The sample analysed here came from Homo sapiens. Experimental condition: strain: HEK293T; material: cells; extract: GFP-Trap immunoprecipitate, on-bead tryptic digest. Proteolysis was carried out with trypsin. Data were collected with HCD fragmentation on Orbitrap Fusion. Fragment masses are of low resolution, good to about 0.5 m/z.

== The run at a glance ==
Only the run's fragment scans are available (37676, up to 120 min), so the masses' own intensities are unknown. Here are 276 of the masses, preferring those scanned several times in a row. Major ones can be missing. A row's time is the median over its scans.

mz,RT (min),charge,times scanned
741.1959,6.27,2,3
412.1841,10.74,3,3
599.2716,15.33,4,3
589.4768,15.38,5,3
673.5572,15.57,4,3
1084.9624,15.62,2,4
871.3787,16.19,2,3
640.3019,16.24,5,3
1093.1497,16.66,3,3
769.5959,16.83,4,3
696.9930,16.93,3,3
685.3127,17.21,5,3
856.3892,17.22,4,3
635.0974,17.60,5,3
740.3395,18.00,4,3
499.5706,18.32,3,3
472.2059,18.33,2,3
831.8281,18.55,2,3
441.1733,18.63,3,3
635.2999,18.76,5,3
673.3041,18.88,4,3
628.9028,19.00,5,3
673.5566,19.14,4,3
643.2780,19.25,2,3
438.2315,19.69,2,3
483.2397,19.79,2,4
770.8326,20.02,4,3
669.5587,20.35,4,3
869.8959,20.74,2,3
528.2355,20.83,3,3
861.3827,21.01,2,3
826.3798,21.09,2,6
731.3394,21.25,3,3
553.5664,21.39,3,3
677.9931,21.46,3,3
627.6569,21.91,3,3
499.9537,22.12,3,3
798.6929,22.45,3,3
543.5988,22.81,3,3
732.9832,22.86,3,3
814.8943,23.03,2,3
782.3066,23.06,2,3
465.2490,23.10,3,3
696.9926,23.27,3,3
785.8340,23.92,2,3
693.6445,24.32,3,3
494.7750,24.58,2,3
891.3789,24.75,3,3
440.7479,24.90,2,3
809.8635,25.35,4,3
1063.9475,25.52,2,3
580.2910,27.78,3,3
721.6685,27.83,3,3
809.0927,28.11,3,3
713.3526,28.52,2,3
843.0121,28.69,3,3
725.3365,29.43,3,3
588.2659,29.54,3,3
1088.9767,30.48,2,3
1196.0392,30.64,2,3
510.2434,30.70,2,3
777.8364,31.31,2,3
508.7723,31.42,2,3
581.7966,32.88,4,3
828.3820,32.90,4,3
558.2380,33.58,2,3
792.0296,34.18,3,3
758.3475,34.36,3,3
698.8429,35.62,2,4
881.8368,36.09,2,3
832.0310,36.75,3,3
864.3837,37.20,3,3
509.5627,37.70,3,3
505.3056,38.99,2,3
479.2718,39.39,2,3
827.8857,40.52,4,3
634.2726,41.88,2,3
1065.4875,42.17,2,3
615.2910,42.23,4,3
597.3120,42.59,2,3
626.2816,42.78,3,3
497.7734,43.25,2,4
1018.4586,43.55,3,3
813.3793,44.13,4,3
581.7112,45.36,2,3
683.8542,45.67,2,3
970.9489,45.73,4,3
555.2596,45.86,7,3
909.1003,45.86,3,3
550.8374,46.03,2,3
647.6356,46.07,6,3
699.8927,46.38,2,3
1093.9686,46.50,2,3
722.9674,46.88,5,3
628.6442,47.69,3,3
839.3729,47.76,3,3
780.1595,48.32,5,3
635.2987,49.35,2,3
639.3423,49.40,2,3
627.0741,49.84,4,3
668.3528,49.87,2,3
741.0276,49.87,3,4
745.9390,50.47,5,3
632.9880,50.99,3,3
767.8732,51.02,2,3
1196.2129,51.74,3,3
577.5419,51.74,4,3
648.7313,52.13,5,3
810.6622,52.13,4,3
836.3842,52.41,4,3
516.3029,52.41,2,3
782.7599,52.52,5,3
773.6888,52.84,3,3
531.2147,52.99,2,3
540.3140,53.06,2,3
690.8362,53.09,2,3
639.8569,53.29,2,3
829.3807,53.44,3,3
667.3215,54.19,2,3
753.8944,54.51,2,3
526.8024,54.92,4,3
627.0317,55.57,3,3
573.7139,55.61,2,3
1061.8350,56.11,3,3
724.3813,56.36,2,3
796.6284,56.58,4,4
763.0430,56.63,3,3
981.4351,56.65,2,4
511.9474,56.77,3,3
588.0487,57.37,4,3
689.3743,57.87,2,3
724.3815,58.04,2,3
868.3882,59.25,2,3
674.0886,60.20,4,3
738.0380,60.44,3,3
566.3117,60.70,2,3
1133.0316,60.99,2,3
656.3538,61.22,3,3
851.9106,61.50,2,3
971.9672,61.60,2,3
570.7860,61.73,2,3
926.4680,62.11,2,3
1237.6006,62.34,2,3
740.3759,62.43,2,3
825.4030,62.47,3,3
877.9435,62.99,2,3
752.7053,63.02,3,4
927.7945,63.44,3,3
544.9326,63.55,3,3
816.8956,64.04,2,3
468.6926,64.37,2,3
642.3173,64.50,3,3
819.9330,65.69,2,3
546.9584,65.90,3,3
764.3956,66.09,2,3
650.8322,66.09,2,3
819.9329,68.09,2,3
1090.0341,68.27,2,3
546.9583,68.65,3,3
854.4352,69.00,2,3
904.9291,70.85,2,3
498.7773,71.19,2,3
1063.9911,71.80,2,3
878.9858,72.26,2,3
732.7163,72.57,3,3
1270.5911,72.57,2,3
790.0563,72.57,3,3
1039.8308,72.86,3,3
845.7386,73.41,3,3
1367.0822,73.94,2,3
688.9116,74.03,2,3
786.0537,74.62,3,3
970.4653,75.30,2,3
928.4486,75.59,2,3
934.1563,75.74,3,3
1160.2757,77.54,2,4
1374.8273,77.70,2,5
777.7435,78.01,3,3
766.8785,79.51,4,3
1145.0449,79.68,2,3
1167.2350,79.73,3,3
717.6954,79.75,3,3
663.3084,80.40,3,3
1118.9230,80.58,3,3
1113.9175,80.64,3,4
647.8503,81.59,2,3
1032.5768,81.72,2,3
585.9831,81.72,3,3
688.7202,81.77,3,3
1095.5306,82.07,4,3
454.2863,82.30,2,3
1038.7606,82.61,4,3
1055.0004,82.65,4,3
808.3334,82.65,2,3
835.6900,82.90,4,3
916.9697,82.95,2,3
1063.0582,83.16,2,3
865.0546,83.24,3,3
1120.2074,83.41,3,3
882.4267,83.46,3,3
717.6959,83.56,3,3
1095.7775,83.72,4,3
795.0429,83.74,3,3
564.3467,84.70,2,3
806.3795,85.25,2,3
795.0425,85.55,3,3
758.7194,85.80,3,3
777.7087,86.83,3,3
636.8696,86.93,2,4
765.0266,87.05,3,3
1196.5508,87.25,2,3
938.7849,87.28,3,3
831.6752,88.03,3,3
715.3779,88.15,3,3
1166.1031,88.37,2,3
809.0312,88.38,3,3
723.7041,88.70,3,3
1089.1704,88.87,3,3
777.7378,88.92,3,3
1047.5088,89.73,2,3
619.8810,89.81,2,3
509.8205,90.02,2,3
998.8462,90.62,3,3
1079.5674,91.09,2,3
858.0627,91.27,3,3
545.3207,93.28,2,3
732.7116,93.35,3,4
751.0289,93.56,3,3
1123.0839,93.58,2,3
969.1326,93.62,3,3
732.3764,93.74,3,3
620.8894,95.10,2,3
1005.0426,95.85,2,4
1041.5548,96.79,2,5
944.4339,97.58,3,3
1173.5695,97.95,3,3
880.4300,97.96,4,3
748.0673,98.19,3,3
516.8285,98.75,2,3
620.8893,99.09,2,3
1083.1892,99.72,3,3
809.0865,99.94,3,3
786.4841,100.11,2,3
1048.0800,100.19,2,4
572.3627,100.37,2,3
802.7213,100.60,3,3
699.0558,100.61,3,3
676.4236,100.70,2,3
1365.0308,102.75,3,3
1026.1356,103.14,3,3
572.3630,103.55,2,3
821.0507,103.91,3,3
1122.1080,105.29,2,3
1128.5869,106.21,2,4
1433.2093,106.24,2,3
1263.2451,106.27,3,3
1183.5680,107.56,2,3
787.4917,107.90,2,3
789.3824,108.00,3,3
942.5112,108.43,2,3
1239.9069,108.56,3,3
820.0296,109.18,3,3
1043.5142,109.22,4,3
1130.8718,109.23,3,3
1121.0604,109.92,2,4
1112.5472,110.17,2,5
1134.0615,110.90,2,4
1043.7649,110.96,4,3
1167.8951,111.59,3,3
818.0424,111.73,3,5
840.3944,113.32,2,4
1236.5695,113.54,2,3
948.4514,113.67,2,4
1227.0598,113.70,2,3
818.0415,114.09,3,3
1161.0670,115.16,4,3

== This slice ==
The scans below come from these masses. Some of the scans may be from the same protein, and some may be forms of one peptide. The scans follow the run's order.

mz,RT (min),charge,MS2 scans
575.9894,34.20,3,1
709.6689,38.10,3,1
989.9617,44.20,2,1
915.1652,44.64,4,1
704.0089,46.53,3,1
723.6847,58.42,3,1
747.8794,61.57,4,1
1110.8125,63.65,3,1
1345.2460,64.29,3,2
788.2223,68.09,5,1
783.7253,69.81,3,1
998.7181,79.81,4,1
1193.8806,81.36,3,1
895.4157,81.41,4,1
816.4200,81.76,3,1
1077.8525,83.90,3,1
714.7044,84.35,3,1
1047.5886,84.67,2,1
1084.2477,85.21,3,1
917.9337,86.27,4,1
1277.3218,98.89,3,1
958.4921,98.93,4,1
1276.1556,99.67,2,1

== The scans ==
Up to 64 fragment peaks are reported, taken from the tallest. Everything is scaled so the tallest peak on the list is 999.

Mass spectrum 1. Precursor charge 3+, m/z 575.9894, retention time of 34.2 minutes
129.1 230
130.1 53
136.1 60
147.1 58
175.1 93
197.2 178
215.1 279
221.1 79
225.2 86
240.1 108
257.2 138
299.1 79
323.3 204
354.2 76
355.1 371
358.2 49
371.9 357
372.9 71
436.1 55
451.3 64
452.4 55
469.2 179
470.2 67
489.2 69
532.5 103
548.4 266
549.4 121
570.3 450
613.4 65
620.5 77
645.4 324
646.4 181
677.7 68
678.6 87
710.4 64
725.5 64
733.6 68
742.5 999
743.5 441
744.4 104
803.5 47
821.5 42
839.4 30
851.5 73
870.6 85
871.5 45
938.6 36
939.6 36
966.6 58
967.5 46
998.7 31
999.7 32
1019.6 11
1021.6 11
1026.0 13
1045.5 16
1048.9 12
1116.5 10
Ranking:
#1 ELEDLQKKPPPYLR, 99%
Interpreted peaks:
129.1 230 ?
130.1 53 ?
136.1 60 imm Y
147.1 58 ?
175.1 93 y1
197.2 178 ?
215.1 279 a2
221.1 79 ?
225.2 86 b2-H2O
240.1 108 ?
257.2 138 ?
299.1 79 ?
323.3 204 y5++
354.2 76 b3-H2O
355.1 371 ?
358.2 49 ?
371.9 357 y6++
372.9 71 ?
436.1 55 y7++
451.3 64 y3
452.4 55 ?
469.2 179 b4-H2O
470.2 67 b4-H2O iso1
489.2 69 ?
532.5 103 b9-H2O++
548.4 266 y4
549.4 121 y4 iso1
570.3 450 precursor-H2O+++
613.4 65 ?
620.5 77 y10++
645.4 324 y5
646.4 181 y5 iso1
677.7 68 ?
678.6 87 ?
710.4 64 b6-H2O
725.5 64 y6-NH3
733.6 68 y12-H2O++
742.5 999 y6 or y12++
743.5 441 ?
744.4 104 ?
803.5 47 ?
821.5 42 ?
839.4 30 ?
851.5 73 ?
870.6 85 y7
871.5 45 y7 iso1
938.6 36 ?
939.6 36 ?
966.6 58 b8-H2O
967.5 46 ?
998.7 31 y8
999.7 32 ?
1019.6 11 ?
1021.6 11 ?
1026.0 13 ?
1045.5 16 ?
1048.9 12 ?
1116.5 10 ?

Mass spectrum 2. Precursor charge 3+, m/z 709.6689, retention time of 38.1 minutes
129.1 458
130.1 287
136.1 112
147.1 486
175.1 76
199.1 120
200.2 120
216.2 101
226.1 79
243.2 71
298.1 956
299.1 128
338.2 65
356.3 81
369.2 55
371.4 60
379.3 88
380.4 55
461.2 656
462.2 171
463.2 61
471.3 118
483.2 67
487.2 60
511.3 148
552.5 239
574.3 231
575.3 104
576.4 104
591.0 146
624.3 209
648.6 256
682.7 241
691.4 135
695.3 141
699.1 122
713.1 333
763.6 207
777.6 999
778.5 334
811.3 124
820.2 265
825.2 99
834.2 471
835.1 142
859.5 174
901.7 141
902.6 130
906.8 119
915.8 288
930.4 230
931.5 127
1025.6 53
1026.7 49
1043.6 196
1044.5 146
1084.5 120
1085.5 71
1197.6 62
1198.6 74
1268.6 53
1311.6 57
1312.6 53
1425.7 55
Ranking:
#1 KNLDSTTVAIHDEEIYC(triox)K, 90%
Interpreted peaks:
129.1 458 y1-H2O
130.1 287 ?
136.1 112 imm Y
147.1 486 y1
175.1 76 ?
199.1 120 ?
200.2 120 ?
216.2 101 ?
226.1 79 b2-NH3
243.2 71 b2
298.1 956 y2
299.1 128 ?
338.2 65 b3-H2O
356.3 81 b3
369.2 55 ?
371.4 60 ?
379.3 88 ?
380.4 55 ?
461.2 656 y3
462.2 171 y3 iso1
463.2 61 ?
471.3 118 b4
483.2 67 ?
487.2 60 ?
511.3 148 ?
552.5 239 ?
574.3 231 y4
575.3 104 y4 iso1
576.4 104 ?
591.0 146 b11++
624.3 209 ?
648.6 256 b12++
682.7 241 ?
691.4 135 ?
695.3 141 ?
699.1 122 ?
713.1 333 b13++
763.6 207 ?
777.6 999 b14++
778.5 334 ?
811.3 124 ?
820.2 265 ?
825.2 99 ?
834.2 471 b15++
835.1 142 ?
859.5 174 b8
901.7 141 ?
902.6 130 ?
906.8 119 ?
915.8 288 b16++
930.4 230 b9
931.5 127 b9 iso1
1025.6 53 b10-H2O
1026.7 49 ?
1043.6 196 b10
1044.5 146 b10 iso1
1084.5 120 y8
1085.5 71 y8 iso1
1197.6 62 y9
1198.6 74 ?
1268.6 53 y10
1311.6 57 ?
1312.6 53 ?
1425.7 55 ?

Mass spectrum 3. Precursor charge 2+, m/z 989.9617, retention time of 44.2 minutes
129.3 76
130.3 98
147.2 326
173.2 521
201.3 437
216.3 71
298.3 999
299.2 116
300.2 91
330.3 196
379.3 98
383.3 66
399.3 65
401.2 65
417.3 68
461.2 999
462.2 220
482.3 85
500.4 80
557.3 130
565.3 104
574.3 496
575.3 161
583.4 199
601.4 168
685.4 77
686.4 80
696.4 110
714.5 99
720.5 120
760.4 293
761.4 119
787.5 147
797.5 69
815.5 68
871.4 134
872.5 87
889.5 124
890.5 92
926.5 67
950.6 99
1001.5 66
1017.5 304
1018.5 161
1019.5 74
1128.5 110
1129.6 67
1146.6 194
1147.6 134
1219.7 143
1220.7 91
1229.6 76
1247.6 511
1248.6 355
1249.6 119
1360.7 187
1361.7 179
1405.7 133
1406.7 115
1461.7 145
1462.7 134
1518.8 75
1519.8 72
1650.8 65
Ranking:
#1 SLESTTLTEKEGEIYC(triox)K, 90%
Interpreted peaks:
129.3 76 y1-H2O
130.3 98 ?
147.2 326 y1
173.2 521 a2
201.3 437 b2
216.3 71 ?
298.3 999 y2
299.2 116 ?
300.2 91 ?
330.3 196 b3
379.3 98 ?
383.3 66 ?
399.3 65 b4-H2O
401.2 65 ?
417.3 68 b4
461.2 999 y3
462.2 220 y3 iso1
482.3 85 ?
500.4 80 b5-H2O
557.3 130 y4-NH3
565.3 104 ?
574.3 496 y4
575.3 161 y4 iso1
583.4 199 ?
601.4 168 b6-H2O
685.4 77 y5-H2O
686.4 80 y5-NH3
696.4 110 ?
714.5 99 b7-H2O
720.5 120 ?
760.4 293 y6
761.4 119 y6 iso1
787.5 147 ?
797.5 69 ?
815.5 68 b8-H2O
871.4 134 y7-H2O
872.5 87 y7-H2O iso1
889.5 124 y7
890.5 92 ?
926.5 67 ?
950.6 99 ?
1001.5 66 ?
1017.5 304 y8
1018.5 161 y8 iso1
1019.5 74 ?
1128.5 110 y9-H2O
1129.6 67 ?
1146.6 194 y9
1147.6 134 y9 iso1
1219.7 143 b11
1220.7 91 b11 iso1
1229.6 76 y10-H2O
1247.6 511 y10
1248.6 355 y10 iso1
1249.6 119 ?
1360.7 187 y11
1361.7 179 y11 iso1
1405.7 133 b13
1406.7 115 b13 iso1
1461.7 145 y12
1462.7 134 y12 iso1
1518.8 75 b14
1519.8 72 b14 iso1
1650.8 65 ?

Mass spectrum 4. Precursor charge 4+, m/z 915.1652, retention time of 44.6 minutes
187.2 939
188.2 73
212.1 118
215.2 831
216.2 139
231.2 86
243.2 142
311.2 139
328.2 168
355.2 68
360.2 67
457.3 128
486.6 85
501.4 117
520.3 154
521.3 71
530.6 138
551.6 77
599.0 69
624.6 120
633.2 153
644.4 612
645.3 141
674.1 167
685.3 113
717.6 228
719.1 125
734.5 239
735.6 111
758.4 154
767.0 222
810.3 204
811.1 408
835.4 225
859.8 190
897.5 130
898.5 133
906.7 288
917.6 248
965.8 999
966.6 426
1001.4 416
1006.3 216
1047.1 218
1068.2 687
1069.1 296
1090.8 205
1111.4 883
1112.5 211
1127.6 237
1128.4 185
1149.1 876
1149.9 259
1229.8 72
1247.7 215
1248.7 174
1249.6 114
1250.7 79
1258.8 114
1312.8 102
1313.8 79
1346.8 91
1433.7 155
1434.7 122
Ranking: not identified

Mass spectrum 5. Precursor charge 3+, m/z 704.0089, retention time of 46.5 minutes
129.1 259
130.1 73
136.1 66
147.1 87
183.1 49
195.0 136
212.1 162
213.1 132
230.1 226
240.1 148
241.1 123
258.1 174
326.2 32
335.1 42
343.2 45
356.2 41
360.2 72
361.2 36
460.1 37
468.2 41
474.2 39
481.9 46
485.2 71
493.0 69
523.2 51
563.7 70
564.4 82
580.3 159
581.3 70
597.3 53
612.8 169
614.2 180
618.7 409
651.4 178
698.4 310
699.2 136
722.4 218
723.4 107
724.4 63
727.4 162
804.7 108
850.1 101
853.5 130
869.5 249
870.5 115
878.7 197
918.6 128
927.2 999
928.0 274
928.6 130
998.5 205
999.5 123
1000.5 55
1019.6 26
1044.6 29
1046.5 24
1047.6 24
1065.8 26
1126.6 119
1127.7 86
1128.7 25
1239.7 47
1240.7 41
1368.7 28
Ranking:
#1 QEPGSNEEIKEFAAGYNVK, 99%
Interpreted peaks:
129.1 259 y1-H2O
130.1 73 ?
136.1 66 imm Y
147.1 87 y1
183.1 49 ?
195.0 136 ?
212.1 162 ?
213.1 132 ?
230.1 226 a2
240.1 148 b2-H2O
241.1 123 ?
258.1 174 b2
326.2 32 y6++
335.1 42 ?
343.2 45 y3-NH3
356.2 41 ?
360.2 72 y3
361.2 36 ?
460.1 37 ?
468.2 41 ?
474.2 39 ?
481.9 46 ?
485.2 71 ?
493.0 69 b9++
523.2 51 y4
563.7 70 y10++
564.4 82 ?
580.3 159 y5
581.3 70 y5 iso1
597.3 53 ?
612.8 169 ?
614.2 180 ?
618.7 409 y17+++
651.4 178 y6
698.4 310 precursor-H2O+++
699.2 136 ?
722.4 218 y7
723.4 107 y7 iso1
724.4 63 ?
727.4 162 ?
804.7 108 ?
850.1 101 y15++
853.5 130 ?
869.5 249 y8
870.5 115 y8 iso1
878.7 197 y16++
918.6 128 ?
927.2 999 y17++
928.0 274 ?
928.6 130 ?
998.5 205 y9
999.5 123 y9 iso1
1000.5 55 ?
1019.6 26 ?
1044.6 29 ?
1046.5 24 ?
1047.6 24 ?
1065.8 26 ?
1126.6 119 y10
1127.7 86 y10 iso1
1128.7 25 ?
1239.7 47 y11
1240.7 41 y11 iso1
1368.7 28 y12

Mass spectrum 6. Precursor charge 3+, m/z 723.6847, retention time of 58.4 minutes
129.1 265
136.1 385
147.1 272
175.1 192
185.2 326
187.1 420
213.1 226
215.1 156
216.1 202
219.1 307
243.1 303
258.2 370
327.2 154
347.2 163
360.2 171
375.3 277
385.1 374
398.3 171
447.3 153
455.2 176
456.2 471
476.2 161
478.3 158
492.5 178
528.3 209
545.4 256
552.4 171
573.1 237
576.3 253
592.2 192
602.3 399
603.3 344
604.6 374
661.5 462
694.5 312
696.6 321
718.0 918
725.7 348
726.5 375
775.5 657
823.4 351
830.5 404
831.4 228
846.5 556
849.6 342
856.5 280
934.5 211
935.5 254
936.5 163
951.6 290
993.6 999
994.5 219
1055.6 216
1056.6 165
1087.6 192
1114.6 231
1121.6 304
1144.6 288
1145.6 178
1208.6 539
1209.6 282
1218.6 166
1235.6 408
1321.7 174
Ranking:
#1 QSGEAFVELGSEDDVKM(ox)ALK, 90%
Interpreted peaks:
129.1 265 y1-H2O
136.1 385 ?
147.1 272 y1
175.1 192 ?
185.2 326 ?
187.1 420 ?
213.1 226 ?
215.1 156 ?
216.1 202 b2
219.1 307 ?
243.1 303 ?
258.2 370 ?
327.2 154 ?
347.2 163 ?
360.2 171 ?
375.3 277 ?
385.1 374 ?
398.3 171 ?
447.3 153 ?
455.2 176 b5-H2O
456.2 471 ?
476.2 161 ?
478.3 158 y4
492.5 178 ?
528.3 209 ?
545.4 256 ?
552.4 171 ?
573.1 237 ?
576.3 253 y10++
592.2 192 a6
602.3 399 b6-H2O
603.3 344 ?
604.6 374 y11++
661.5 462 y12++
694.5 312 ?
696.6 321 ?
718.0 918 precursor-H2O+++
725.7 348 y13++
726.5 375 ?
775.5 657 y14++
823.4 351 ?
830.5 404 ?
831.4 228 ?
846.5 556 b16++
849.6 342 ?
856.5 280 ?
934.5 211 ?
935.5 254 y8
936.5 163 y8 iso1
951.6 290 ?
993.6 999 ?
994.5 219 ?
1055.6 216 ?
1056.6 165 ?
1087.6 192 ?
1114.6 231 ?
1121.6 304 ?
1144.6 288 ?
1145.6 178 ?
1208.6 539 y11
1209.6 282 y11 iso1
1218.6 166 ?
1235.6 408 ?
1321.7 174 y12

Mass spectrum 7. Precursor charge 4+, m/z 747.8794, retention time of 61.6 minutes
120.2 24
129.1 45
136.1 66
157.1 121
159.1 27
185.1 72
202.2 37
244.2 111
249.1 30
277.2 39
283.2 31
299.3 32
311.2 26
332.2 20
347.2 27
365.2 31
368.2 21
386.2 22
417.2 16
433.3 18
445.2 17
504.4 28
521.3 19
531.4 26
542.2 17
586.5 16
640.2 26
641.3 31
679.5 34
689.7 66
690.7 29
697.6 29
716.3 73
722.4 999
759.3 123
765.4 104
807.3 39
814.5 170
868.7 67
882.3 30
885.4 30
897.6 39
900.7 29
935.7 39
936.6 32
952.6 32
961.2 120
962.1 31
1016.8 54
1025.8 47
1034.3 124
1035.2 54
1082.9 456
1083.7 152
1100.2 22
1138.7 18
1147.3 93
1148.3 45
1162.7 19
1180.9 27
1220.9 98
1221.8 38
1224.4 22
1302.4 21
Ranking:
#1 ALNSYFEPPVEESALERRPETISEPK, 90%
Interpreted peaks:
120.2 24 imm F
129.1 45 y1-H2O
136.1 66 imm Y
157.1 121 a2
159.1 27 ?
185.1 72 b2
202.2 37 ?
244.2 111 y2
249.1 30 ?
277.2 39 ?
283.2 31 ?
299.3 32 b3
311.2 26 ?
332.2 20 ?
347.2 27 ?
365.2 31 ?
368.2 21 b4-H2O
386.2 22 b4
417.2 16 ?
433.3 18 ?
445.2 17 ?
504.4 28 ?
521.3 19 ?
531.4 26 ?
542.2 17 ?
586.5 16 ?
640.2 26 ?
641.3 31 ?
679.5 34 ?
689.7 66 ?
690.7 29 ?
697.6 29 ?
716.3 73 ?
722.4 999 y19+++
759.3 123 ?
765.4 104 y20+++
807.3 39 ?
814.5 170 y21+++
868.7 67 ?
882.3 30 ?
885.4 30 ?
897.6 39 ?
900.7 29 ?
935.7 39 ?
936.6 32 ?
952.6 32 ?
961.2 120 ?
962.1 31 ?
1016.8 54 ?
1025.8 47 ?
1034.3 124 y18++
1035.2 54 ?
1082.9 456 y19++
1083.7 152 ?
1100.2 22 ?
1138.7 18 ?
1147.3 93 y20++
1148.3 45 ?
1162.7 19 ?
1180.9 27 ?
1220.9 98 y21++
1221.8 38 ?
1224.4 22 ?
1302.4 21 y22++

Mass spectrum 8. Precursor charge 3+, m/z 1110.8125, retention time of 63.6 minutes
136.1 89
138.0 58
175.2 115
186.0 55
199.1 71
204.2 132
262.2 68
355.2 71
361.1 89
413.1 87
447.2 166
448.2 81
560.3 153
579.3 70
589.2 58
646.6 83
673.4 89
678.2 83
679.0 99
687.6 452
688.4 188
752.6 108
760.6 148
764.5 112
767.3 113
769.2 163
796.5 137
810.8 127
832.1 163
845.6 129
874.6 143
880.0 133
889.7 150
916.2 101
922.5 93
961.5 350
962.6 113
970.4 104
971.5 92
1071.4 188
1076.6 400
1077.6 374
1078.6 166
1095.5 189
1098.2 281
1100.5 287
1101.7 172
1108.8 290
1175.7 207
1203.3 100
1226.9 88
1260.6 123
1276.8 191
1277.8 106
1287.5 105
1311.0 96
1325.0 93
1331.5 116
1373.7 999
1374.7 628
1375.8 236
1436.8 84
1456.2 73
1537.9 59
Ranking:
#1 SGM(ox)S(ph)PEQSRFQSDSSSYPTVDSNSLLGQSR, 65%
#2 S(ph)GM(ox)SPEQSRFQSDSSSYPTVDSNSLLGQSR, 25%
#3 SGM(ox)SPEQS(ph)RFQSDSSSYPTVDSNSLLGQSR, 5%
The peaks do not settle the modification site.
Interpreted peaks for the first candidate:
136.1 89 imm Y
138.0 58 ?
175.2 115 y1
186.0 55 ?
199.1 71 ?
204.2 132 ?
262.2 68 y2
355.2 71 ?
361.1 89 b4-H3PO4
413.1 87 ?
447.2 166 y4
448.2 81 ?
560.3 153 y5
579.3 70 y11-H2O++
589.2 58 ?
646.6 83 ?
673.4 89 y6
678.2 83 ?
679.0 99 ?
687.6 452 y13++
688.4 188 ?
752.6 108 ?
760.6 148 y7
764.5 112 ?
767.3 113 b13++
769.2 163 y14++
796.5 137 ?
810.8 127 b14++
832.1 163 ?
845.6 129 ?
874.6 143 y8
880.0 133 ?
889.7 150 ?
916.2 101 ?
922.5 93 ?
961.5 350 y9
962.6 113 y9 iso1
970.4 104 b17-H2O++
971.5 92 ?
1071.4 188 ?
1076.6 400 y10
1077.6 374 ?
1078.6 166 ?
1095.5 189 ?
1098.2 281 ?
1100.5 287 ?
1101.7 172 ?
1108.8 290 ?
1175.7 207 y11
1203.3 100 ?
1226.9 88 ?
1260.6 123 ?
1276.8 191 y12
1277.8 106 y12 iso1
1287.5 105 ?
1311.0 96 ?
1325.0 93 ?
1331.5 116 b11
1373.7 999 y13
1374.7 628 y13 iso1
1375.8 236 ?
1436.8 84 y26++
1456.2 73 ?
1537.9 59 ?

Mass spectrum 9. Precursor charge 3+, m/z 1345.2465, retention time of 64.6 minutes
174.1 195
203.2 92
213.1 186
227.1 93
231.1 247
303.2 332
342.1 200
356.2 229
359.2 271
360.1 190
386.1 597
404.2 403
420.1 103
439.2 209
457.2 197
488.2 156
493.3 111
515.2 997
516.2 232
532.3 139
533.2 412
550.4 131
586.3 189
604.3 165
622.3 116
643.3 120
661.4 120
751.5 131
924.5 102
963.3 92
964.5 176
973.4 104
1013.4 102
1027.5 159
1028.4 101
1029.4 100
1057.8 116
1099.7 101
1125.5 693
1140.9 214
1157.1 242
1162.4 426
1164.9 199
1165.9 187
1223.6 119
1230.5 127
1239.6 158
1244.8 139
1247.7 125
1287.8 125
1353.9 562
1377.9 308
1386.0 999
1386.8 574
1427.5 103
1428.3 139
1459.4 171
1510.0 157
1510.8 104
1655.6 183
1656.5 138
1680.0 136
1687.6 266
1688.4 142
Ranking:
#1 (ac)-METEQPEETFPNTETNGEFGKRPAEDM(ox)EEEQAFK, 90%
Interpreted peaks:
174.1 195 b1
203.2 92 ?
213.1 186 ?
227.1 93 ?
231.1 247 ?
303.2 332 b2
342.1 200 ?
356.2 229 ?
359.2 271 ?
360.1 190 ?
386.1 597 b3-H2O
404.2 403 b3
420.1 103 ?
439.2 209 ?
457.2 197 ?
488.2 156 ?
493.3 111 y4
515.2 997 b4-H2O
516.2 232 b4-H2O iso1
532.3 139 ?
533.2 412 b4
550.4 131 ?
586.3 189 ?
604.3 165 y5-H2O
622.3 116 y5
643.3 120 b5-H2O
661.4 120 b5
751.5 131 y6
924.5 102 ?
963.3 92 ?
964.5 176 y16++
973.4 104 y25+++
1013.4 102 ?
1027.5 159 y8
1028.4 101 y8 iso1
1029.4 100 ?
1057.8 116 y18++
1099.7 101 ?
1125.5 693 y29+++ or y9-NH3
1140.9 214 ?
1157.1 242 ?
1162.4 426 ?
1164.9 199 y20++
1165.9 187 ?
1223.6 119 ?
1230.5 127 ?
1239.6 158 ?
1244.8 139 y32+++
1247.7 125 ?
1287.8 125 y33+++
1353.9 562 ?
1377.9 308 ?
1386.0 999 y24++
1386.8 574 ?
1427.5 103 ?
1428.3 139 ?
1459.4 171 y25++
1510.0 157 y26++
1510.8 104 ?
1655.6 183 ?
1656.5 138 ?
1680.0 136 ?
1687.6 266 y29++ or b14-H2O
1688.4 142 ?

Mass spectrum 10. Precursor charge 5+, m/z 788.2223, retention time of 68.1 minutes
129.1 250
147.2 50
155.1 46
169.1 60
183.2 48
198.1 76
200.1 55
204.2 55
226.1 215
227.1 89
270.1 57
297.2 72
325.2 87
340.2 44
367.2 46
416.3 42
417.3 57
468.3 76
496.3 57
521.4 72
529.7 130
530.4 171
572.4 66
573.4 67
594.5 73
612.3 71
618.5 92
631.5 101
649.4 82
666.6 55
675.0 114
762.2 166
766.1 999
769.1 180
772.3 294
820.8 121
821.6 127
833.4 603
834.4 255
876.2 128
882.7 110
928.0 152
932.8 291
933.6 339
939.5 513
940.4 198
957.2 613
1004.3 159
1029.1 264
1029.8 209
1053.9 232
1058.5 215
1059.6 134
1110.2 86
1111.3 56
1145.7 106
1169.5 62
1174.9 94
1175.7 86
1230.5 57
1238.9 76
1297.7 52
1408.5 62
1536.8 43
Ranking:
#1 IPGGLSEAKPATPEIQEIVDKVKPQLEEKTNETYGK, 99%
Interpreted peaks:
129.1 250 y1-H2O
147.2 50 y1
155.1 46 ?
169.1 60 ?
183.2 48 a2
198.1 76 ?
200.1 55 ?
204.2 55 y2
226.1 215 ?
227.1 89 ?
270.1 57 ?
297.2 72 a4
325.2 87 b4
340.2 44 ?
367.2 46 y3
416.3 42 ?
417.3 57 ?
468.3 76 y4
496.3 57 ?
521.4 72 ?
529.7 130 ?
530.4 171 ?
572.4 66 ?
573.4 67 ?
594.5 73 ?
612.3 71 ?
618.5 92 ?
631.5 101 ?
649.4 82 ?
666.6 55 ?
675.0 114 b14++
762.2 166 ?
766.1 999 ?
769.1 180 y13++
772.3 294 ?
820.8 121 ?
821.6 127 ?
833.4 603 b24+++ or y14++
834.4 255 ?
876.2 128 b25+++
882.7 110 y15++
928.0 152 ?
932.8 291 ?
933.6 339 b10-NH3 or y24-H2O+++
939.5 513 y24+++
940.4 198 ?
957.2 613 b27+++ or b19-H2O++
1004.3 159 ?
1029.1 264 y27+++
1029.8 209 ?
1053.9 232 y18++
1058.5 215 ?
1059.6 134 ?
1110.2 86 y19++
1111.3 56 ?
1145.7 106 ?
1169.5 62 ?
1174.9 94 y20++
1175.7 86 ?
1230.5 57 ?
1238.9 76 y21++
1297.7 52 ?
1408.5 62 y24++
1536.8 43 y13

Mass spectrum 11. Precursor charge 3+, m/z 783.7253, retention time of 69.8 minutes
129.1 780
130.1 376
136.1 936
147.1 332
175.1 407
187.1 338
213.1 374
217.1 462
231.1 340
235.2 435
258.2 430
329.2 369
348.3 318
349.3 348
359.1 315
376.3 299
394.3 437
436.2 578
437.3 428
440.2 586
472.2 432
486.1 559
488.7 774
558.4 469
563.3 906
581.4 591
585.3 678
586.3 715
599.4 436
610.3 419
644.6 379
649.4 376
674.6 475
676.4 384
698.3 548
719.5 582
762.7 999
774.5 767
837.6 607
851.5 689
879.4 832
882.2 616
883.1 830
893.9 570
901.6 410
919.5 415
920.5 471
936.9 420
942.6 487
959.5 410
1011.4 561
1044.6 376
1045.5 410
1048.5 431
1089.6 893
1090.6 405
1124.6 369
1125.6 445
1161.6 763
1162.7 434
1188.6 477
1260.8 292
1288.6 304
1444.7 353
Ranking:
#1 RYGPM(ox)EEPLVIEKDLPHYF, 99%
Interpreted peaks:
129.1 780 a1
130.1 376 ?
136.1 936 imm Y
147.1 332 ?
175.1 407 ?
187.1 338 ?
213.1 374 ?
217.1 462 ?
231.1 340 ?
235.2 435 ?
258.2 430 ?
329.2 369 y2
348.3 318 ?
349.3 348 a3
359.1 315 ?
376.3 299 ?
394.3 437 ?
436.2 578 ?
437.3 428 ?
440.2 586 b7++
472.2 432 ?
486.1 559 ?
488.7 774 b8++
558.4 469 ?
563.3 906 y4
581.4 591 y9++
585.3 678 ?
586.3 715 ?
599.4 436 ?
610.3 419 ?
644.6 379 ?
649.4 376 ?
674.6 475 ?
676.4 384 y5
698.3 548 ?
719.5 582 ?
762.7 999 ?
774.5 767 ?
837.6 607 b14++
851.5 689 ?
879.4 832 b7
882.2 616 ?
883.1 830 ?
893.9 570 b15++
901.6 410 ?
919.5 415 y7
920.5 471 ?
936.9 420 ?
942.6 487 b16++
959.5 410 ?
1011.4 561 b17++
1044.6 376 ?
1045.5 410 ?
1048.5 431 y8
1089.6 893 b9
1090.6 405 b9 iso1
1124.6 369 ?
1125.6 445 ?
1161.6 763 y9
1162.7 434 y9 iso1
1188.6 477 b10
1260.8 292 y10
1288.6 304 ?
1444.7 353 ?

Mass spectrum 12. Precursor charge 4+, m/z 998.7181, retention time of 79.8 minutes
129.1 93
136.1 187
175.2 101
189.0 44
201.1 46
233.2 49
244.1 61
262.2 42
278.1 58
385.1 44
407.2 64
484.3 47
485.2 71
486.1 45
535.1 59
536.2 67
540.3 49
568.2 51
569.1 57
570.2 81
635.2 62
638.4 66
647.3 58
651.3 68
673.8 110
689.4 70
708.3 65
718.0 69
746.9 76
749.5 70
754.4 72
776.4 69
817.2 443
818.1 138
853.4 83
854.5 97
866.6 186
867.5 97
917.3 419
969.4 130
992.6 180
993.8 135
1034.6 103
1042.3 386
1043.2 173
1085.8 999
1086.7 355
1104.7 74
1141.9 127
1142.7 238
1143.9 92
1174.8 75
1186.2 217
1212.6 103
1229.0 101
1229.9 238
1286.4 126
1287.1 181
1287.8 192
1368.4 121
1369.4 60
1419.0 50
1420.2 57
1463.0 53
Ranking:
#1 YNEENYGVVSTYDSSLSSYTVPLERDNSEEFLKR picked at isotope +1, 35%
#2 YNEENYGVVSTYDSSLSSYTVPLERDN(deam)SEEFLKR, 20%
A deamidated peptide is hard to tell from a heavier isotope of the unmodified one.
Interpreted peaks for the first candidate:
129.1 93 ?
136.1 187 imm Y
175.2 101 y1
189.0 44 ?
201.1 46 ?
233.2 49 ?
244.1 61 ?
262.2 42 ?
278.1 58 b2
385.1 44 ?
407.2 64 b3
484.3 47 ?
485.2 71 ?
486.1 45 ?
535.1 59 ?
536.2 67 b4
540.3 49 ?
568.2 51 ?
569.1 57 ?
570.2 81 ?
635.2 62 ?
638.4 66 ?
647.3 58 y10++
651.3 68 ?
673.8 110 ?
689.4 70 ?
708.3 65 ?
718.0 69 ?
746.9 76 ?
749.5 70 ?
754.4 72 ?
776.4 69 ?
817.2 443 y13++
818.1 138 ?
853.4 83 b7-NH3
854.5 97 ?
866.6 186 y14++
867.5 97 ?
917.3 419 y15++
969.4 130 b8
992.6 180 ?
993.8 135 ?
1034.6 103 ?
1042.3 386 y17++
1043.2 173 ?
1085.8 999 y18++
1086.7 355 ?
1104.7 74 ?
1141.9 127 y19++
1142.7 238 ?
1143.9 92 ?
1174.8 75 ?
1186.2 217 ?
1212.6 103 ?
1229.0 101 y21++ or b22++
1229.9 238 ?
1286.4 126 ?
1287.1 181 y22++
1287.8 192 ?
1368.4 121 y23++
1369.4 60 ?
1419.0 50 ?
1420.2 57 ?
1463.0 53 ?

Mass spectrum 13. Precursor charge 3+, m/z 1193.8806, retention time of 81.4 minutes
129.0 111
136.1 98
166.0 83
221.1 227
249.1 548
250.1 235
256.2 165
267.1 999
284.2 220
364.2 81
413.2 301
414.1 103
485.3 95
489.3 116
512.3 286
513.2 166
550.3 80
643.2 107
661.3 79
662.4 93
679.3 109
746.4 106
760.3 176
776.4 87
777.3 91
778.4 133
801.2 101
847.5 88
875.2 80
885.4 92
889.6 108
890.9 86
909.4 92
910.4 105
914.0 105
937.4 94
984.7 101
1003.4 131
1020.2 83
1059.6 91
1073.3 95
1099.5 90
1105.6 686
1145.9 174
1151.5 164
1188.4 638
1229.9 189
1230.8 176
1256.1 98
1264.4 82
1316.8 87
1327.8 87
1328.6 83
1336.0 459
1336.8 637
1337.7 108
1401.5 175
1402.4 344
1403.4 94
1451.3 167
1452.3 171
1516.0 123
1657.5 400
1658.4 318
Ranking: no reliable match

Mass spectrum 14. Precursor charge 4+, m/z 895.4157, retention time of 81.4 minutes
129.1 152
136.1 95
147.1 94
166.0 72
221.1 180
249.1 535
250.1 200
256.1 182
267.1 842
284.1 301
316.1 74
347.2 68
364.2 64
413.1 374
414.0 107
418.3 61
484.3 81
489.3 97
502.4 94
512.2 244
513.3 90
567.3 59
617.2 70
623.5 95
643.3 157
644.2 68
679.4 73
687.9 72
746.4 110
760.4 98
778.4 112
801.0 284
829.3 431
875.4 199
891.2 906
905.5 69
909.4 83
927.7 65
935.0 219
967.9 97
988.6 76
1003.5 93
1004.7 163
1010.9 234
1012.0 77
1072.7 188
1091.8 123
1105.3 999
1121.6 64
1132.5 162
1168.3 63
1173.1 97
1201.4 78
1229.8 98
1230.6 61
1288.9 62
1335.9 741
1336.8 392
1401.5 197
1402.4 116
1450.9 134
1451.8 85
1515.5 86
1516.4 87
Ranking:
#1 EHPWEVMPDLYFYRDPEEIEKEEQAAAEK, 99%
Interpreted peaks:
129.1 152 y1-H2O
136.1 95 imm Y
147.1 94 y1
166.0 72 ?
221.1 180 ?
249.1 535 b2-H2O
250.1 200 ?
256.1 182 ?
267.1 842 b2
284.1 301 ?
316.1 74 ?
347.2 68 y3
364.2 64 b3
413.1 374 ?
414.0 107 ?
418.3 61 y4
484.3 81 ?
489.3 97 y5
502.4 94 y9++
512.2 244 ?
513.3 90 ?
567.3 59 ?
617.2 70 y6
623.5 95 y11++
643.3 157 ?
644.2 68 ?
679.4 73 b5
687.9 72 y12++
746.4 110 y7
760.4 98 b6-H2O
778.4 112 b6
801.0 284 y14++
829.3 431 ?
875.4 199 y8
891.2 906 precursor-H2O++++
905.5 69 ?
909.4 83 b7
927.7 65 y16-H2O++
935.0 219 ?
967.9 97 ?
988.6 76 ?
1003.5 93 y9
1004.7 163 ?
1010.9 234 ?
1012.0 77 ?
1072.7 188 ?
1091.8 123 y18++
1105.3 999 y27+++
1121.6 64 b9
1132.5 162 y10
1168.3 63 ?
1173.1 97 y19++
1201.4 78 ?
1229.8 98 y20++
1230.6 61 ?
1288.9 62 b20++
1335.9 741 y22++
1336.8 392 ?
1401.5 197 y23++
1402.4 116 ?
1450.9 134 y24++
1451.8 85 ?
1515.5 86 y25++
1516.4 87 ?

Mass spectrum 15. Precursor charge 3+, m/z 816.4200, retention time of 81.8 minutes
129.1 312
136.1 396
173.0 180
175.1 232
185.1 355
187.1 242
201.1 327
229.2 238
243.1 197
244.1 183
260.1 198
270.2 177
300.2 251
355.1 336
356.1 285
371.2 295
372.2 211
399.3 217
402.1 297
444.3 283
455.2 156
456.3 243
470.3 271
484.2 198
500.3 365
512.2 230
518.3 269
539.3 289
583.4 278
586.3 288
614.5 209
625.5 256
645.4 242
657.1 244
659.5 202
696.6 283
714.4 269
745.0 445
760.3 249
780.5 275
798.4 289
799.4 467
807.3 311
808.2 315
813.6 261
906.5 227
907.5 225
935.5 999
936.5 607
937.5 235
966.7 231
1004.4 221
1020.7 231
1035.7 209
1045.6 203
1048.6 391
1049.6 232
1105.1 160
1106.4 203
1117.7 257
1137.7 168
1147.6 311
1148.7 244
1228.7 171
Ranking:
#1 VSNTLESRLDLIAQQMM(ox)PEVR picked at isotope +1, 20%
#2 VSNTLESRLDLIAQQM(ox)MPEVR picked at isotope +1, 20%
The peaks do not settle the modification site.
Interpreted peaks for the first candidate:
129.1 312 ?
136.1 396 ?
173.0 180 ?
175.1 232 y1
185.1 355 ?
187.1 242 b2
201.1 327 ?
229.2 238 ?
243.1 197 ?
244.1 183 ?
260.1 198 ?
270.2 177 ?
300.2 251 ?
355.1 336 ?
356.1 285 ?
371.2 295 ?
372.2 211 ?
399.3 217 ?
402.1 297 b4
444.3 283 b8++
455.2 156 ?
456.3 243 ?
470.3 271 ?
484.2 198 ?
500.3 365 y4
512.2 230 ?
518.3 269 ?
539.3 289 ?
583.4 278 ?
586.3 288 ?
614.5 209 ?
625.5 256 ?
645.4 242 ?
657.1 244 ?
659.5 202 ?
696.6 283 ?
714.4 269 b7-NH3
745.0 445 ?
760.3 249 y6-H2O
780.5 275 y13++
798.4 289 ?
799.4 467 ?
807.3 311 ?
808.2 315 ?
813.6 261 ?
906.5 227 y7
907.5 225 ?
935.5 999 ?
936.5 607 ?
937.5 235 ?
966.7 231 y16++
1004.4 221 ?
1020.7 231 ?
1035.7 209 ?
1045.6 203 ?
1048.6 391 ?
1049.6 232 ?
1105.1 160 ?
1106.4 203 ?
1117.7 257 ?
1137.7 168 ?
1147.6 311 ?
1148.7 244 ?
1228.7 171 b11

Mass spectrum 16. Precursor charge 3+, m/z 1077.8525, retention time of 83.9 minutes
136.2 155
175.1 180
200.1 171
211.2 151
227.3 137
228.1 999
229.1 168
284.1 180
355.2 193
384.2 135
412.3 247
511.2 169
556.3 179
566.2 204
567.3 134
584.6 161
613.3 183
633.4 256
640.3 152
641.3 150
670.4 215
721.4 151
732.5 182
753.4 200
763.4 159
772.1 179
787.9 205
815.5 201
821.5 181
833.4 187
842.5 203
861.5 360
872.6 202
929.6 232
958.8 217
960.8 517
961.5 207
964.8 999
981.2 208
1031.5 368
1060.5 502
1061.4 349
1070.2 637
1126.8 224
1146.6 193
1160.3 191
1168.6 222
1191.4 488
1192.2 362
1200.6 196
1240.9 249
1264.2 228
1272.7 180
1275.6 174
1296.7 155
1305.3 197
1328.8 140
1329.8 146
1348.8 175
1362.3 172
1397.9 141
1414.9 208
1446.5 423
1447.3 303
Ranking:
#1 LNIPADQVELSM(ox)GMSADFQHAVEVGSTNVR, 55%
#2 LNIPADQVELSMGM(ox)SADFQHAVEVGSTNVR, 45%
The peaks do not settle the modification site.
Interpreted peaks for the first candidate:
136.2 155 ?
175.1 180 y1
200.1 171 a2
211.2 151 ?
227.3 137 ?
228.1 999 b2
229.1 168 ?
284.1 180 ?
355.2 193 ?
384.2 135 ?
412.3 247 ?
511.2 169 ?
556.3 179 ?
566.2 204 ?
567.3 134 ?
584.6 161 ?
613.3 183 ?
633.4 256 y6
640.3 152 ?
641.3 150 ?
670.4 215 ?
721.4 151 ?
732.5 182 y7
753.4 200 ?
763.4 159 ?
772.1 179 ?
787.9 205 ?
815.5 201 y15++
821.5 181 ?
833.4 187 b8-H2O
842.5 203 ?
861.5 360 y8
872.6 202 ?
929.6 232 ?
958.8 217 ?
960.8 517 ?
961.5 207 ?
964.8 999 y27+++
981.2 208 ?
1031.5 368 y10
1060.5 502 ?
1061.4 349 ?
1070.2 637 y20++
1126.8 224 y21++
1146.6 193 ?
1160.3 191 ?
1168.6 222 y11
1191.4 488 y22++
1192.2 362 ?
1200.6 196 ?
1240.9 249 y23++
1264.2 228 ?
1272.7 180 ?
1275.6 174 ?
1296.7 155 y12
1305.3 197 ?
1328.8 140 b25++
1329.8 146 ?
1348.8 175 ?
1362.3 172 y25++
1397.9 141 y26++
1414.9 208 ?
1446.5 423 y27++
1447.3 303 ?

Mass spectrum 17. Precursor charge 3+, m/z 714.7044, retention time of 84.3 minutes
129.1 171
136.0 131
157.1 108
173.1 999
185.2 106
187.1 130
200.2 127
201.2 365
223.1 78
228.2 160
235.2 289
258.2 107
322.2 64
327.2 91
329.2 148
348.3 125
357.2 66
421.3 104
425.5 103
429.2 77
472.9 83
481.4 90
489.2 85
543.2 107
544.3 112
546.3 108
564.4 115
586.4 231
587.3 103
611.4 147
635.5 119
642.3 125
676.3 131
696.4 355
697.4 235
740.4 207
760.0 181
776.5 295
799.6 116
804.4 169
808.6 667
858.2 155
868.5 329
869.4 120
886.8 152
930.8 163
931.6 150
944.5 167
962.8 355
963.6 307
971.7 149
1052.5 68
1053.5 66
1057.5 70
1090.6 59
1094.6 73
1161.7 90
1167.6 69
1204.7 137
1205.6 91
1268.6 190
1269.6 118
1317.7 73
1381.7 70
Ranking: none found

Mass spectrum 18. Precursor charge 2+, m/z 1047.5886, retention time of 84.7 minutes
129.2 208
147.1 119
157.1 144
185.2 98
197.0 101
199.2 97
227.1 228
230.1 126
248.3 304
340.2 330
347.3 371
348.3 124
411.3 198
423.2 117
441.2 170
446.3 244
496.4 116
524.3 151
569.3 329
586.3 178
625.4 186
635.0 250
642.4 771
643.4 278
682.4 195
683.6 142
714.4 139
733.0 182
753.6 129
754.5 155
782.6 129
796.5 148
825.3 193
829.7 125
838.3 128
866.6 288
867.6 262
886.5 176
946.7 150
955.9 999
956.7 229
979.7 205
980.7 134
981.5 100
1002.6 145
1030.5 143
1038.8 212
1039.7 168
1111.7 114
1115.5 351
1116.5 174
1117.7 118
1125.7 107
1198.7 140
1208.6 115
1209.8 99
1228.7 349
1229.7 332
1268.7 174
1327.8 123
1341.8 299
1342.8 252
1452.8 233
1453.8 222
Ranking:
#1 ALPELTKLLNDEDPVVVTK, 99%
Interpreted peaks:
129.2 208 y1-H2O
147.1 119 y1
157.1 144 a2
185.2 98 b2
197.0 101 ?
199.2 97 ?
227.1 228 ?
230.1 126 ?
248.3 304 y2
340.2 330 ?
347.3 371 y3
348.3 124 ?
411.3 198 b4
423.2 117 ?
441.2 170 ?
446.3 244 y4
496.4 116 a5
524.3 151 b5
569.3 329 ?
586.3 178 ?
625.4 186 b6
635.0 250 ?
642.4 771 y6
643.4 278 y6 iso1
682.4 195 ?
683.6 142 ?
714.4 139 ?
733.0 182 ?
753.6 129 b7
754.5 155 ?
782.6 129 ?
796.5 148 ?
825.3 193 ?
829.7 125 ?
838.3 128 ?
866.6 288 b8
867.6 262 ?
886.5 176 y8
946.7 150 ?
955.9 999 y17++
956.7 229 ?
979.7 205 b9
980.7 134 b9 iso1
981.5 100 ?
1002.6 145 ?
1030.5 143 ?
1038.8 212 precursor-H2O++
1039.7 168 ?
1111.7 114 ?
1115.5 351 y10
1116.5 174 y10 iso1
1117.7 118 ?
1125.7 107 ?
1198.7 140 ?
1208.6 115 b11
1209.8 99 b11 iso1
1228.7 349 y11
1229.7 332 y11 iso1
1268.7 174 ?
1327.8 123 ?
1341.8 299 y12
1342.8 252 y12 iso1
1452.8 233 b13
1453.8 222 b13 iso1

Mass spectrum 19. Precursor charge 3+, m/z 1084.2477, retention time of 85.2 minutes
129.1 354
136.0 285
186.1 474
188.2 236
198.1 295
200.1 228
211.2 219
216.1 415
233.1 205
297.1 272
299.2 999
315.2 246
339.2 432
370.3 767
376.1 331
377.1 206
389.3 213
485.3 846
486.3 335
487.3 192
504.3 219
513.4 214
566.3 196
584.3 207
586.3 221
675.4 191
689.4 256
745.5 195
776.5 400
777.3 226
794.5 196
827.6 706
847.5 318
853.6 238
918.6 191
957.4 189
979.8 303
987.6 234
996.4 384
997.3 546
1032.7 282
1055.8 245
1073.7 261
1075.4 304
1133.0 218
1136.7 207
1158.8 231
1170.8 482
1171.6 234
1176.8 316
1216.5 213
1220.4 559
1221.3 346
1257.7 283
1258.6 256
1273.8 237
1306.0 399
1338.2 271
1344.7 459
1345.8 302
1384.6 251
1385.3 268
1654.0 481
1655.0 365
Ranking:
#1 NAIAITNISSSDAPLQPLVSSPSLQAAVDKNK picked at isotope +1, 85%
Interpreted peaks:
129.1 354 y1-H2O
136.0 285 ?
186.1 474 b2
188.2 236 ?
198.1 295 ?
200.1 228 ?
211.2 219 ?
216.1 415 ?
233.1 205 ?
297.1 272 ?
299.2 999 b3
315.2 246 ?
339.2 432 ?
370.3 767 b4
376.1 331 ?
377.1 206 ?
389.3 213 y3
485.3 846 ?
486.3 335 ?
487.3 192 ?
504.3 219 y4
513.4 214 ?
566.3 196 ?
584.3 207 b6
586.3 221 y5-NH3 or y11++
675.4 191 ?
689.4 256 ?
745.5 195 y7
776.5 400 ?
777.3 226 ?
794.5 196 b8-NH3
827.6 706 y16++
847.5 318 b17++
853.6 238 ?
918.6 191 ?
957.4 189 ?
979.8 303 ?
987.6 234 y19-H2O++
996.4 384 ?
997.3 546 b20++
1032.7 282 ?
1055.8 245 ?
1073.7 261 y10
1075.4 304 ?
1133.0 218 y22++ or b23++
1136.7 207 ?
1158.8 231 ?
1170.8 482 y11
1171.6 234 y11 iso1
1176.8 316 y23++
1216.5 213 ?
1220.4 559 y24++
1221.3 346 ?
1257.7 283 y12
1258.6 256 ?
1273.8 237 ?
1306.0 399 ?
1338.2 271 ?
1344.7 459 y13
1345.8 302 y13 iso1
1384.6 251 y27++
1385.3 268 ?
1654.0 481 y16
1655.0 365 y16 iso1

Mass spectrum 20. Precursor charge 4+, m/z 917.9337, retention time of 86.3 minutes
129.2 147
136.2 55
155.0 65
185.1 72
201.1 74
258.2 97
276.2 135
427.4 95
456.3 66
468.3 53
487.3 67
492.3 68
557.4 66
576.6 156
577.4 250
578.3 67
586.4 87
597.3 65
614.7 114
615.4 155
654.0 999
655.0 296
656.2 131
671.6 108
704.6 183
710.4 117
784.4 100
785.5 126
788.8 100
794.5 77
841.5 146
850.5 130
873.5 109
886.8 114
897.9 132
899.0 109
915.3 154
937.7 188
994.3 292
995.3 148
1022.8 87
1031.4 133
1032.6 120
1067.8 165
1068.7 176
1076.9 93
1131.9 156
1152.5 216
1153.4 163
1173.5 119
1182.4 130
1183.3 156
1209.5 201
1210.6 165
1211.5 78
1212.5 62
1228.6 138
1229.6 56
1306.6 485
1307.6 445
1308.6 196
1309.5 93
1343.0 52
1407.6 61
Ranking:
#1 TPKEEAQSLEDLAGFKELFQTPGPSEESMTDEK, 99%
Interpreted peaks:
129.2 147 y1-H2O
136.2 55 ?
155.0 65 ?
185.1 72 ?
201.1 74 ?
258.2 97 y2-H2O
276.2 135 y2
427.4 95 ?
456.3 66 b4
468.3 53 ?
487.3 67 ?
492.3 68 y4
557.4 66 ?
576.6 156 ?
577.4 250 ?
578.3 67 ?
586.4 87 ?
597.3 65 ?
614.7 114 b11++
615.4 155 ?
654.0 999 y12++
655.0 296 ?
656.2 131 ?
671.6 108 b12++
704.6 183 y13++
710.4 117 y6
784.4 100 b7
785.5 126 ?
788.8 100 ?
794.5 77 ?
841.5 146 ?
850.5 130 ?
873.5 109 ?
886.8 114 ?
897.9 132 ?
899.0 109 ?
915.3 154 ?
937.7 188 b17++
994.3 292 b18++
995.3 148 ?
1022.8 87 ?
1031.4 133 ?
1032.6 120 ?
1067.8 165 b19++
1068.7 176 ?
1076.9 93 ?
1131.9 156 b20++ or b31+++
1152.5 216 y10
1153.4 163 y10 iso1
1173.5 119 ?
1182.4 130 b21++
1183.3 156 ?
1209.5 201 y11
1210.6 165 ?
1211.5 78 ?
1212.5 62 ?
1228.6 138 b11
1229.6 56 b11 iso1
1306.6 485 y12
1307.6 445 y12 iso1
1308.6 196 ?
1309.5 93 ?
1343.0 52 ?
1407.6 61 y13

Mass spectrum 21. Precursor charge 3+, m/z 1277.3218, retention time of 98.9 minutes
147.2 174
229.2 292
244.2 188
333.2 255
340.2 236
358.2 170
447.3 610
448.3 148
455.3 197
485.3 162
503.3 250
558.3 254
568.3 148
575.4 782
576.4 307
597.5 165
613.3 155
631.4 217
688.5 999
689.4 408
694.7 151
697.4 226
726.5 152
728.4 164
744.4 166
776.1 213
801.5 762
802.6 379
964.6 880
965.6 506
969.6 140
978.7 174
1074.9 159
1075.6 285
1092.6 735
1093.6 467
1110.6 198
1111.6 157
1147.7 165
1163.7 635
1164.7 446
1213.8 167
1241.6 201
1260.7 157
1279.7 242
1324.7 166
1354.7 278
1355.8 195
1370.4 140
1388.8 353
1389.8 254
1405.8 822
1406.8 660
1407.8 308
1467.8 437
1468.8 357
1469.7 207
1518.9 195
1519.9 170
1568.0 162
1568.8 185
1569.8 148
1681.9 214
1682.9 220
Ranking:
#1 IDEPLEGSEDRIITITGTQDQIQNAQYLLQNSVK, 99%
Interpreted peaks:
147.2 174 y1
229.2 292 b2
244.2 188 ?
333.2 255 y3
340.2 236 b3-H2O
358.2 170 b3
447.3 610 y4
448.3 148 y4 iso1
455.3 197 b4
485.3 162 ?
503.3 250 ?
558.3 254 y5-NH3
568.3 148 b5
575.4 782 y5
576.4 307 y5 iso1
597.5 165 ?
613.3 155 ?
631.4 217 ?
688.5 999 y6
689.4 408 y6 iso1
694.7 151 ?
697.4 226 b6
726.5 152 ?
728.4 164 ?
744.4 166 ?
776.1 213 ?
801.5 762 y7
802.6 379 y7 iso1
964.6 880 y8
965.6 506 y8 iso1
969.6 140 ?
978.7 174 ?
1074.9 159 ?
1075.6 285 ?
1092.6 735 y9
1093.6 467 y9 iso1
1110.6 198 ?
1111.6 157 ?
1147.7 165 b21-H2O++
1163.7 635 y10
1164.7 446 y10 iso1
1213.8 167 ?
1241.6 201 b11
1260.7 157 y11-NH3
1279.7 242 ?
1324.7 166 ?
1354.7 278 b12
1355.8 195 b12 iso1
1370.4 140 ?
1388.8 353 y12-NH3
1389.8 254 y12-NH3 iso1
1405.8 822 y12
1406.8 660 y12 iso1
1407.8 308 ?
1467.8 437 b13
1468.8 357 b13 iso1
1469.7 207 ?
1518.9 195 y13
1519.9 170 y13 iso1
1568.0 162 ?
1568.8 185 b14
1569.8 148 b14 iso1
1681.9 214 b15
1682.9 220 b15 iso1

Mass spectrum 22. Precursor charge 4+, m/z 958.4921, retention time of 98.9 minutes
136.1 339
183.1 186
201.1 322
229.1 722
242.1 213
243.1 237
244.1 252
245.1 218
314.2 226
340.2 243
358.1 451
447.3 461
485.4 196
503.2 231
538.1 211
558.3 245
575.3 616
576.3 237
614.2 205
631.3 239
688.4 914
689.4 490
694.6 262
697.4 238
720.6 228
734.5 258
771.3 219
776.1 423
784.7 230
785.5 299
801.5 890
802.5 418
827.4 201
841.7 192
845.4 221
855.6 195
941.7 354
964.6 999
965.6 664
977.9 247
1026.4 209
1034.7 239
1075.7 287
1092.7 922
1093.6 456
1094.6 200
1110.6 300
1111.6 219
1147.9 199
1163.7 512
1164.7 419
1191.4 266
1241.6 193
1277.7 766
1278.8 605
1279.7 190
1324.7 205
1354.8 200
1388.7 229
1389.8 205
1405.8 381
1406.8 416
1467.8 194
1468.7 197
Ranking:
#1 IDEPLEGSEDRIITITGTQDQIQNAQYLLQNSVK picked at isotope +1, 85%
Interpreted peaks:
136.1 339 imm Y
183.1 186 ?
201.1 322 a2
229.1 722 b2
242.1 213 ?
243.1 237 ?
244.1 252 ?
245.1 218 ?
314.2 226 ?
340.2 243 ?
358.1 451 b3
447.3 461 y4
485.4 196 ?
503.2 231 ?
538.1 211 ?
558.3 245 y5-NH3
575.3 616 y5
576.3 237 y5 iso1
614.2 205 ?
631.3 239 ?
688.4 914 y6
689.4 490 y6 iso1
694.6 262 ?
697.4 238 b6
720.6 228 ?
734.5 258 b13++
771.3 219 ?
776.1 423 ?
784.7 230 ?
785.5 299 ?
801.5 890 y7
802.5 418 y7 iso1
827.4 201 ?
841.7 192 b15++
845.4 221 ?
855.6 195 ?
941.7 354 ?
964.6 999 y8
965.6 664 y8 iso1
977.9 247 ?
1026.4 209 ?
1034.7 239 ?
1075.7 287 ?
1092.7 922 y9
1093.6 456 y9 iso1
1094.6 200 ?
1110.6 300 ?
1111.6 219 ?
1147.9 199 ?
1163.7 512 y10
1164.7 419 y10 iso1
1191.4 266 ?
1241.6 193 b11
1277.7 766 y11
1278.8 605 y11 iso1
1279.7 190 ?
1324.7 205 ?
1354.8 200 b12
1388.7 229 y12-NH3
1389.8 205 y12-NH3 iso1
1405.8 381 y12
1406.8 416 y12 iso1
1467.8 194 b13
1468.7 197 b13 iso1

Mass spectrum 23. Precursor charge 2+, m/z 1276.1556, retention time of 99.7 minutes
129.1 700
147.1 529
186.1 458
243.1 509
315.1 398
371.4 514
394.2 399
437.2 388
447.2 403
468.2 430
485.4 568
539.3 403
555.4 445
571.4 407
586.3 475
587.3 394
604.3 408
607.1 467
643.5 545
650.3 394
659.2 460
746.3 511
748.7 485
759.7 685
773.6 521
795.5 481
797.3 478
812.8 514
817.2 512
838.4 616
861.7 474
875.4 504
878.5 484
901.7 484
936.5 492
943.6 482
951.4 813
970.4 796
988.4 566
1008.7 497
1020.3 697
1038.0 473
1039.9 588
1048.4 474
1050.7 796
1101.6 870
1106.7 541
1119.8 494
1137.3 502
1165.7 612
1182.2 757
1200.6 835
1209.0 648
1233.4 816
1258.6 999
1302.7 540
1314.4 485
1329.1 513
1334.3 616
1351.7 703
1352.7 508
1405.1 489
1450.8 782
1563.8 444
Ranking:
#1 LASGSKDTDIIVWDVINESGLYR, 90%
Interpreted peaks:
129.1 700 ?
147.1 529 ?
186.1 458 ?
243.1 509 ?
315.1 398 ?
371.4 514 ?
394.2 399 ?
437.2 388 ?
447.2 403 ?
468.2 430 ?
485.4 568 ?
539.3 403 ?
555.4 445 ?
571.4 407 ?
586.3 475 ?
587.3 394 ?
604.3 408 ?
607.1 467 ?
643.5 545 ?
650.3 394 ?
659.2 460 b7
746.3 511 ?
748.7 485 ?
759.7 685 ?
773.6 521 ?
795.5 481 ?
797.3 478 ?
812.8 514 ?
817.2 512 ?
838.4 616 y7
861.7 474 ?
875.4 504 b9
878.5 484 ?
901.7 484 ?
936.5 492 ?
943.6 482 ?
951.4 813 y8
970.4 796 ?
988.4 566 b10
1008.7 497 ?
1020.3 697 ?
1038.0 473 ?
1039.9 588 ?
1048.4 474 ?
1050.7 796 ?
1101.6 870 b11
1106.7 541 ?
1119.8 494 ?
1137.3 502 ?
1165.7 612 y10
1182.2 757 ?
1200.6 835 b12
1209.0 648 ?
1233.4 816 ?
1258.6 999 ?
1302.7 540 ?
1314.4 485 ?
1329.1 513 ?
1334.3 616 ?
1351.7 703 y11
1352.7 508 y11 iso1
1405.1 489 ?
1450.8 782 y12
1563.8 444 y13

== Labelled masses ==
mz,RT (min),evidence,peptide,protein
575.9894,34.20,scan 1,ELEDLQKKPPPYLR,UBE2L6
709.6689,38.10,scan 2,KNLDSTTVAIHDEEIYC(triox)K,CSRP2
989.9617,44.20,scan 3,SLESTTLTEKEGEIYC(triox)K,CSRP2
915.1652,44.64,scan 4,unassigned,-
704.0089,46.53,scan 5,QEPGSNEEIKEFAAGYNVK,GPX4
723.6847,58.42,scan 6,QSGEAFVELGSEDDVKM(ox)ALK,HNRNPF
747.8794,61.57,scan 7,ALNSYFEPPVEESALERRPETISEPK,TDP2
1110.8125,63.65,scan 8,SGM(ox)S(ph)PEQSRFQSDSSSYPTVDSNSLLGQSR (site uncertain),SRRM2
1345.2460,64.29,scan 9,(ac)-METEQPEETFPNTETNGEFGKRPAEDM(ox)EEEQAFK,HNRNPK
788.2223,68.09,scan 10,IPGGLSEAKPATPEIQEIVDKVKPQLEEKTNETYGK,CSTA
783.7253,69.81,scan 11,RYGPM(ox)EEPLVIEKDLPHYF,GPX4
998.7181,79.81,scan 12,YNEENYGVVSTYDSSLSSYTVPLERDNSEEFLKR picked at isotope +1 (only a guess),"ATXN2, if the peptide is right"
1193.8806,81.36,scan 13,unassigned,-
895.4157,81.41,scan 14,EHPWEVMPDLYFYRDPEEIEKEEQAAAEK,RPSA (or a close relative)
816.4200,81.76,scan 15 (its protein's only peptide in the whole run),VSNTLESRLDLIAQQMM(ox)PEVR picked at isotope +1 (only a guess),"ATP6V1E1, if the peptide is right (rests on one peptide)"
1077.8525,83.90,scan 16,LNIPADQVELSM(ox)GMSADFQHAVEVGSTNVR (site uncertain),PLPBP
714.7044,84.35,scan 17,unassigned,-
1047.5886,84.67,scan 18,ALPELTKLLNDEDPVVVTK,JUP
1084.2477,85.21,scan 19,NAIAITNISSSDAPLQPLVSSPSLQAAVDKNK picked at isotope +1,SMAP1
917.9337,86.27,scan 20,TPKEEAQSLEDLAGFKELFQTPGPSEESMTDEK,MKI67
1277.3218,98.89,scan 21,IDEPLEGSEDRIITITGTQDQIQNAQYLLQNSVK,HNRNPK
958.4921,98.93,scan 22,IDEPLEGSEDRIITITGTQDQIQNAQYLLQNSVK picked at isotope +1,HNRNPK
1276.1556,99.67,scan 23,LASGSKDTDIIVWDVINESGLYR,WDR3

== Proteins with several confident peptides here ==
- Scans 2 and 3: 2 peptides of Cysteine and glycine-rich protein 2 (CSRP2, Q16527). These scans cover residues 42-59 and 152-168 of its 193 residues.
- Scans 5 and 11: 2 peptides of Phospholipid hydroperoxide glutathione peroxidase GPX4 (GPX4, P36969). These scans cover residues 108-126 and 179-197 of its 197 residues.
- Scans 9, 21 and 22: 2 peptides of Heterogeneous nuclear ribonucleoprotein K (HNRNPK, P61978). These scans cover residues 1-34 and 423-456 of its 463 residues.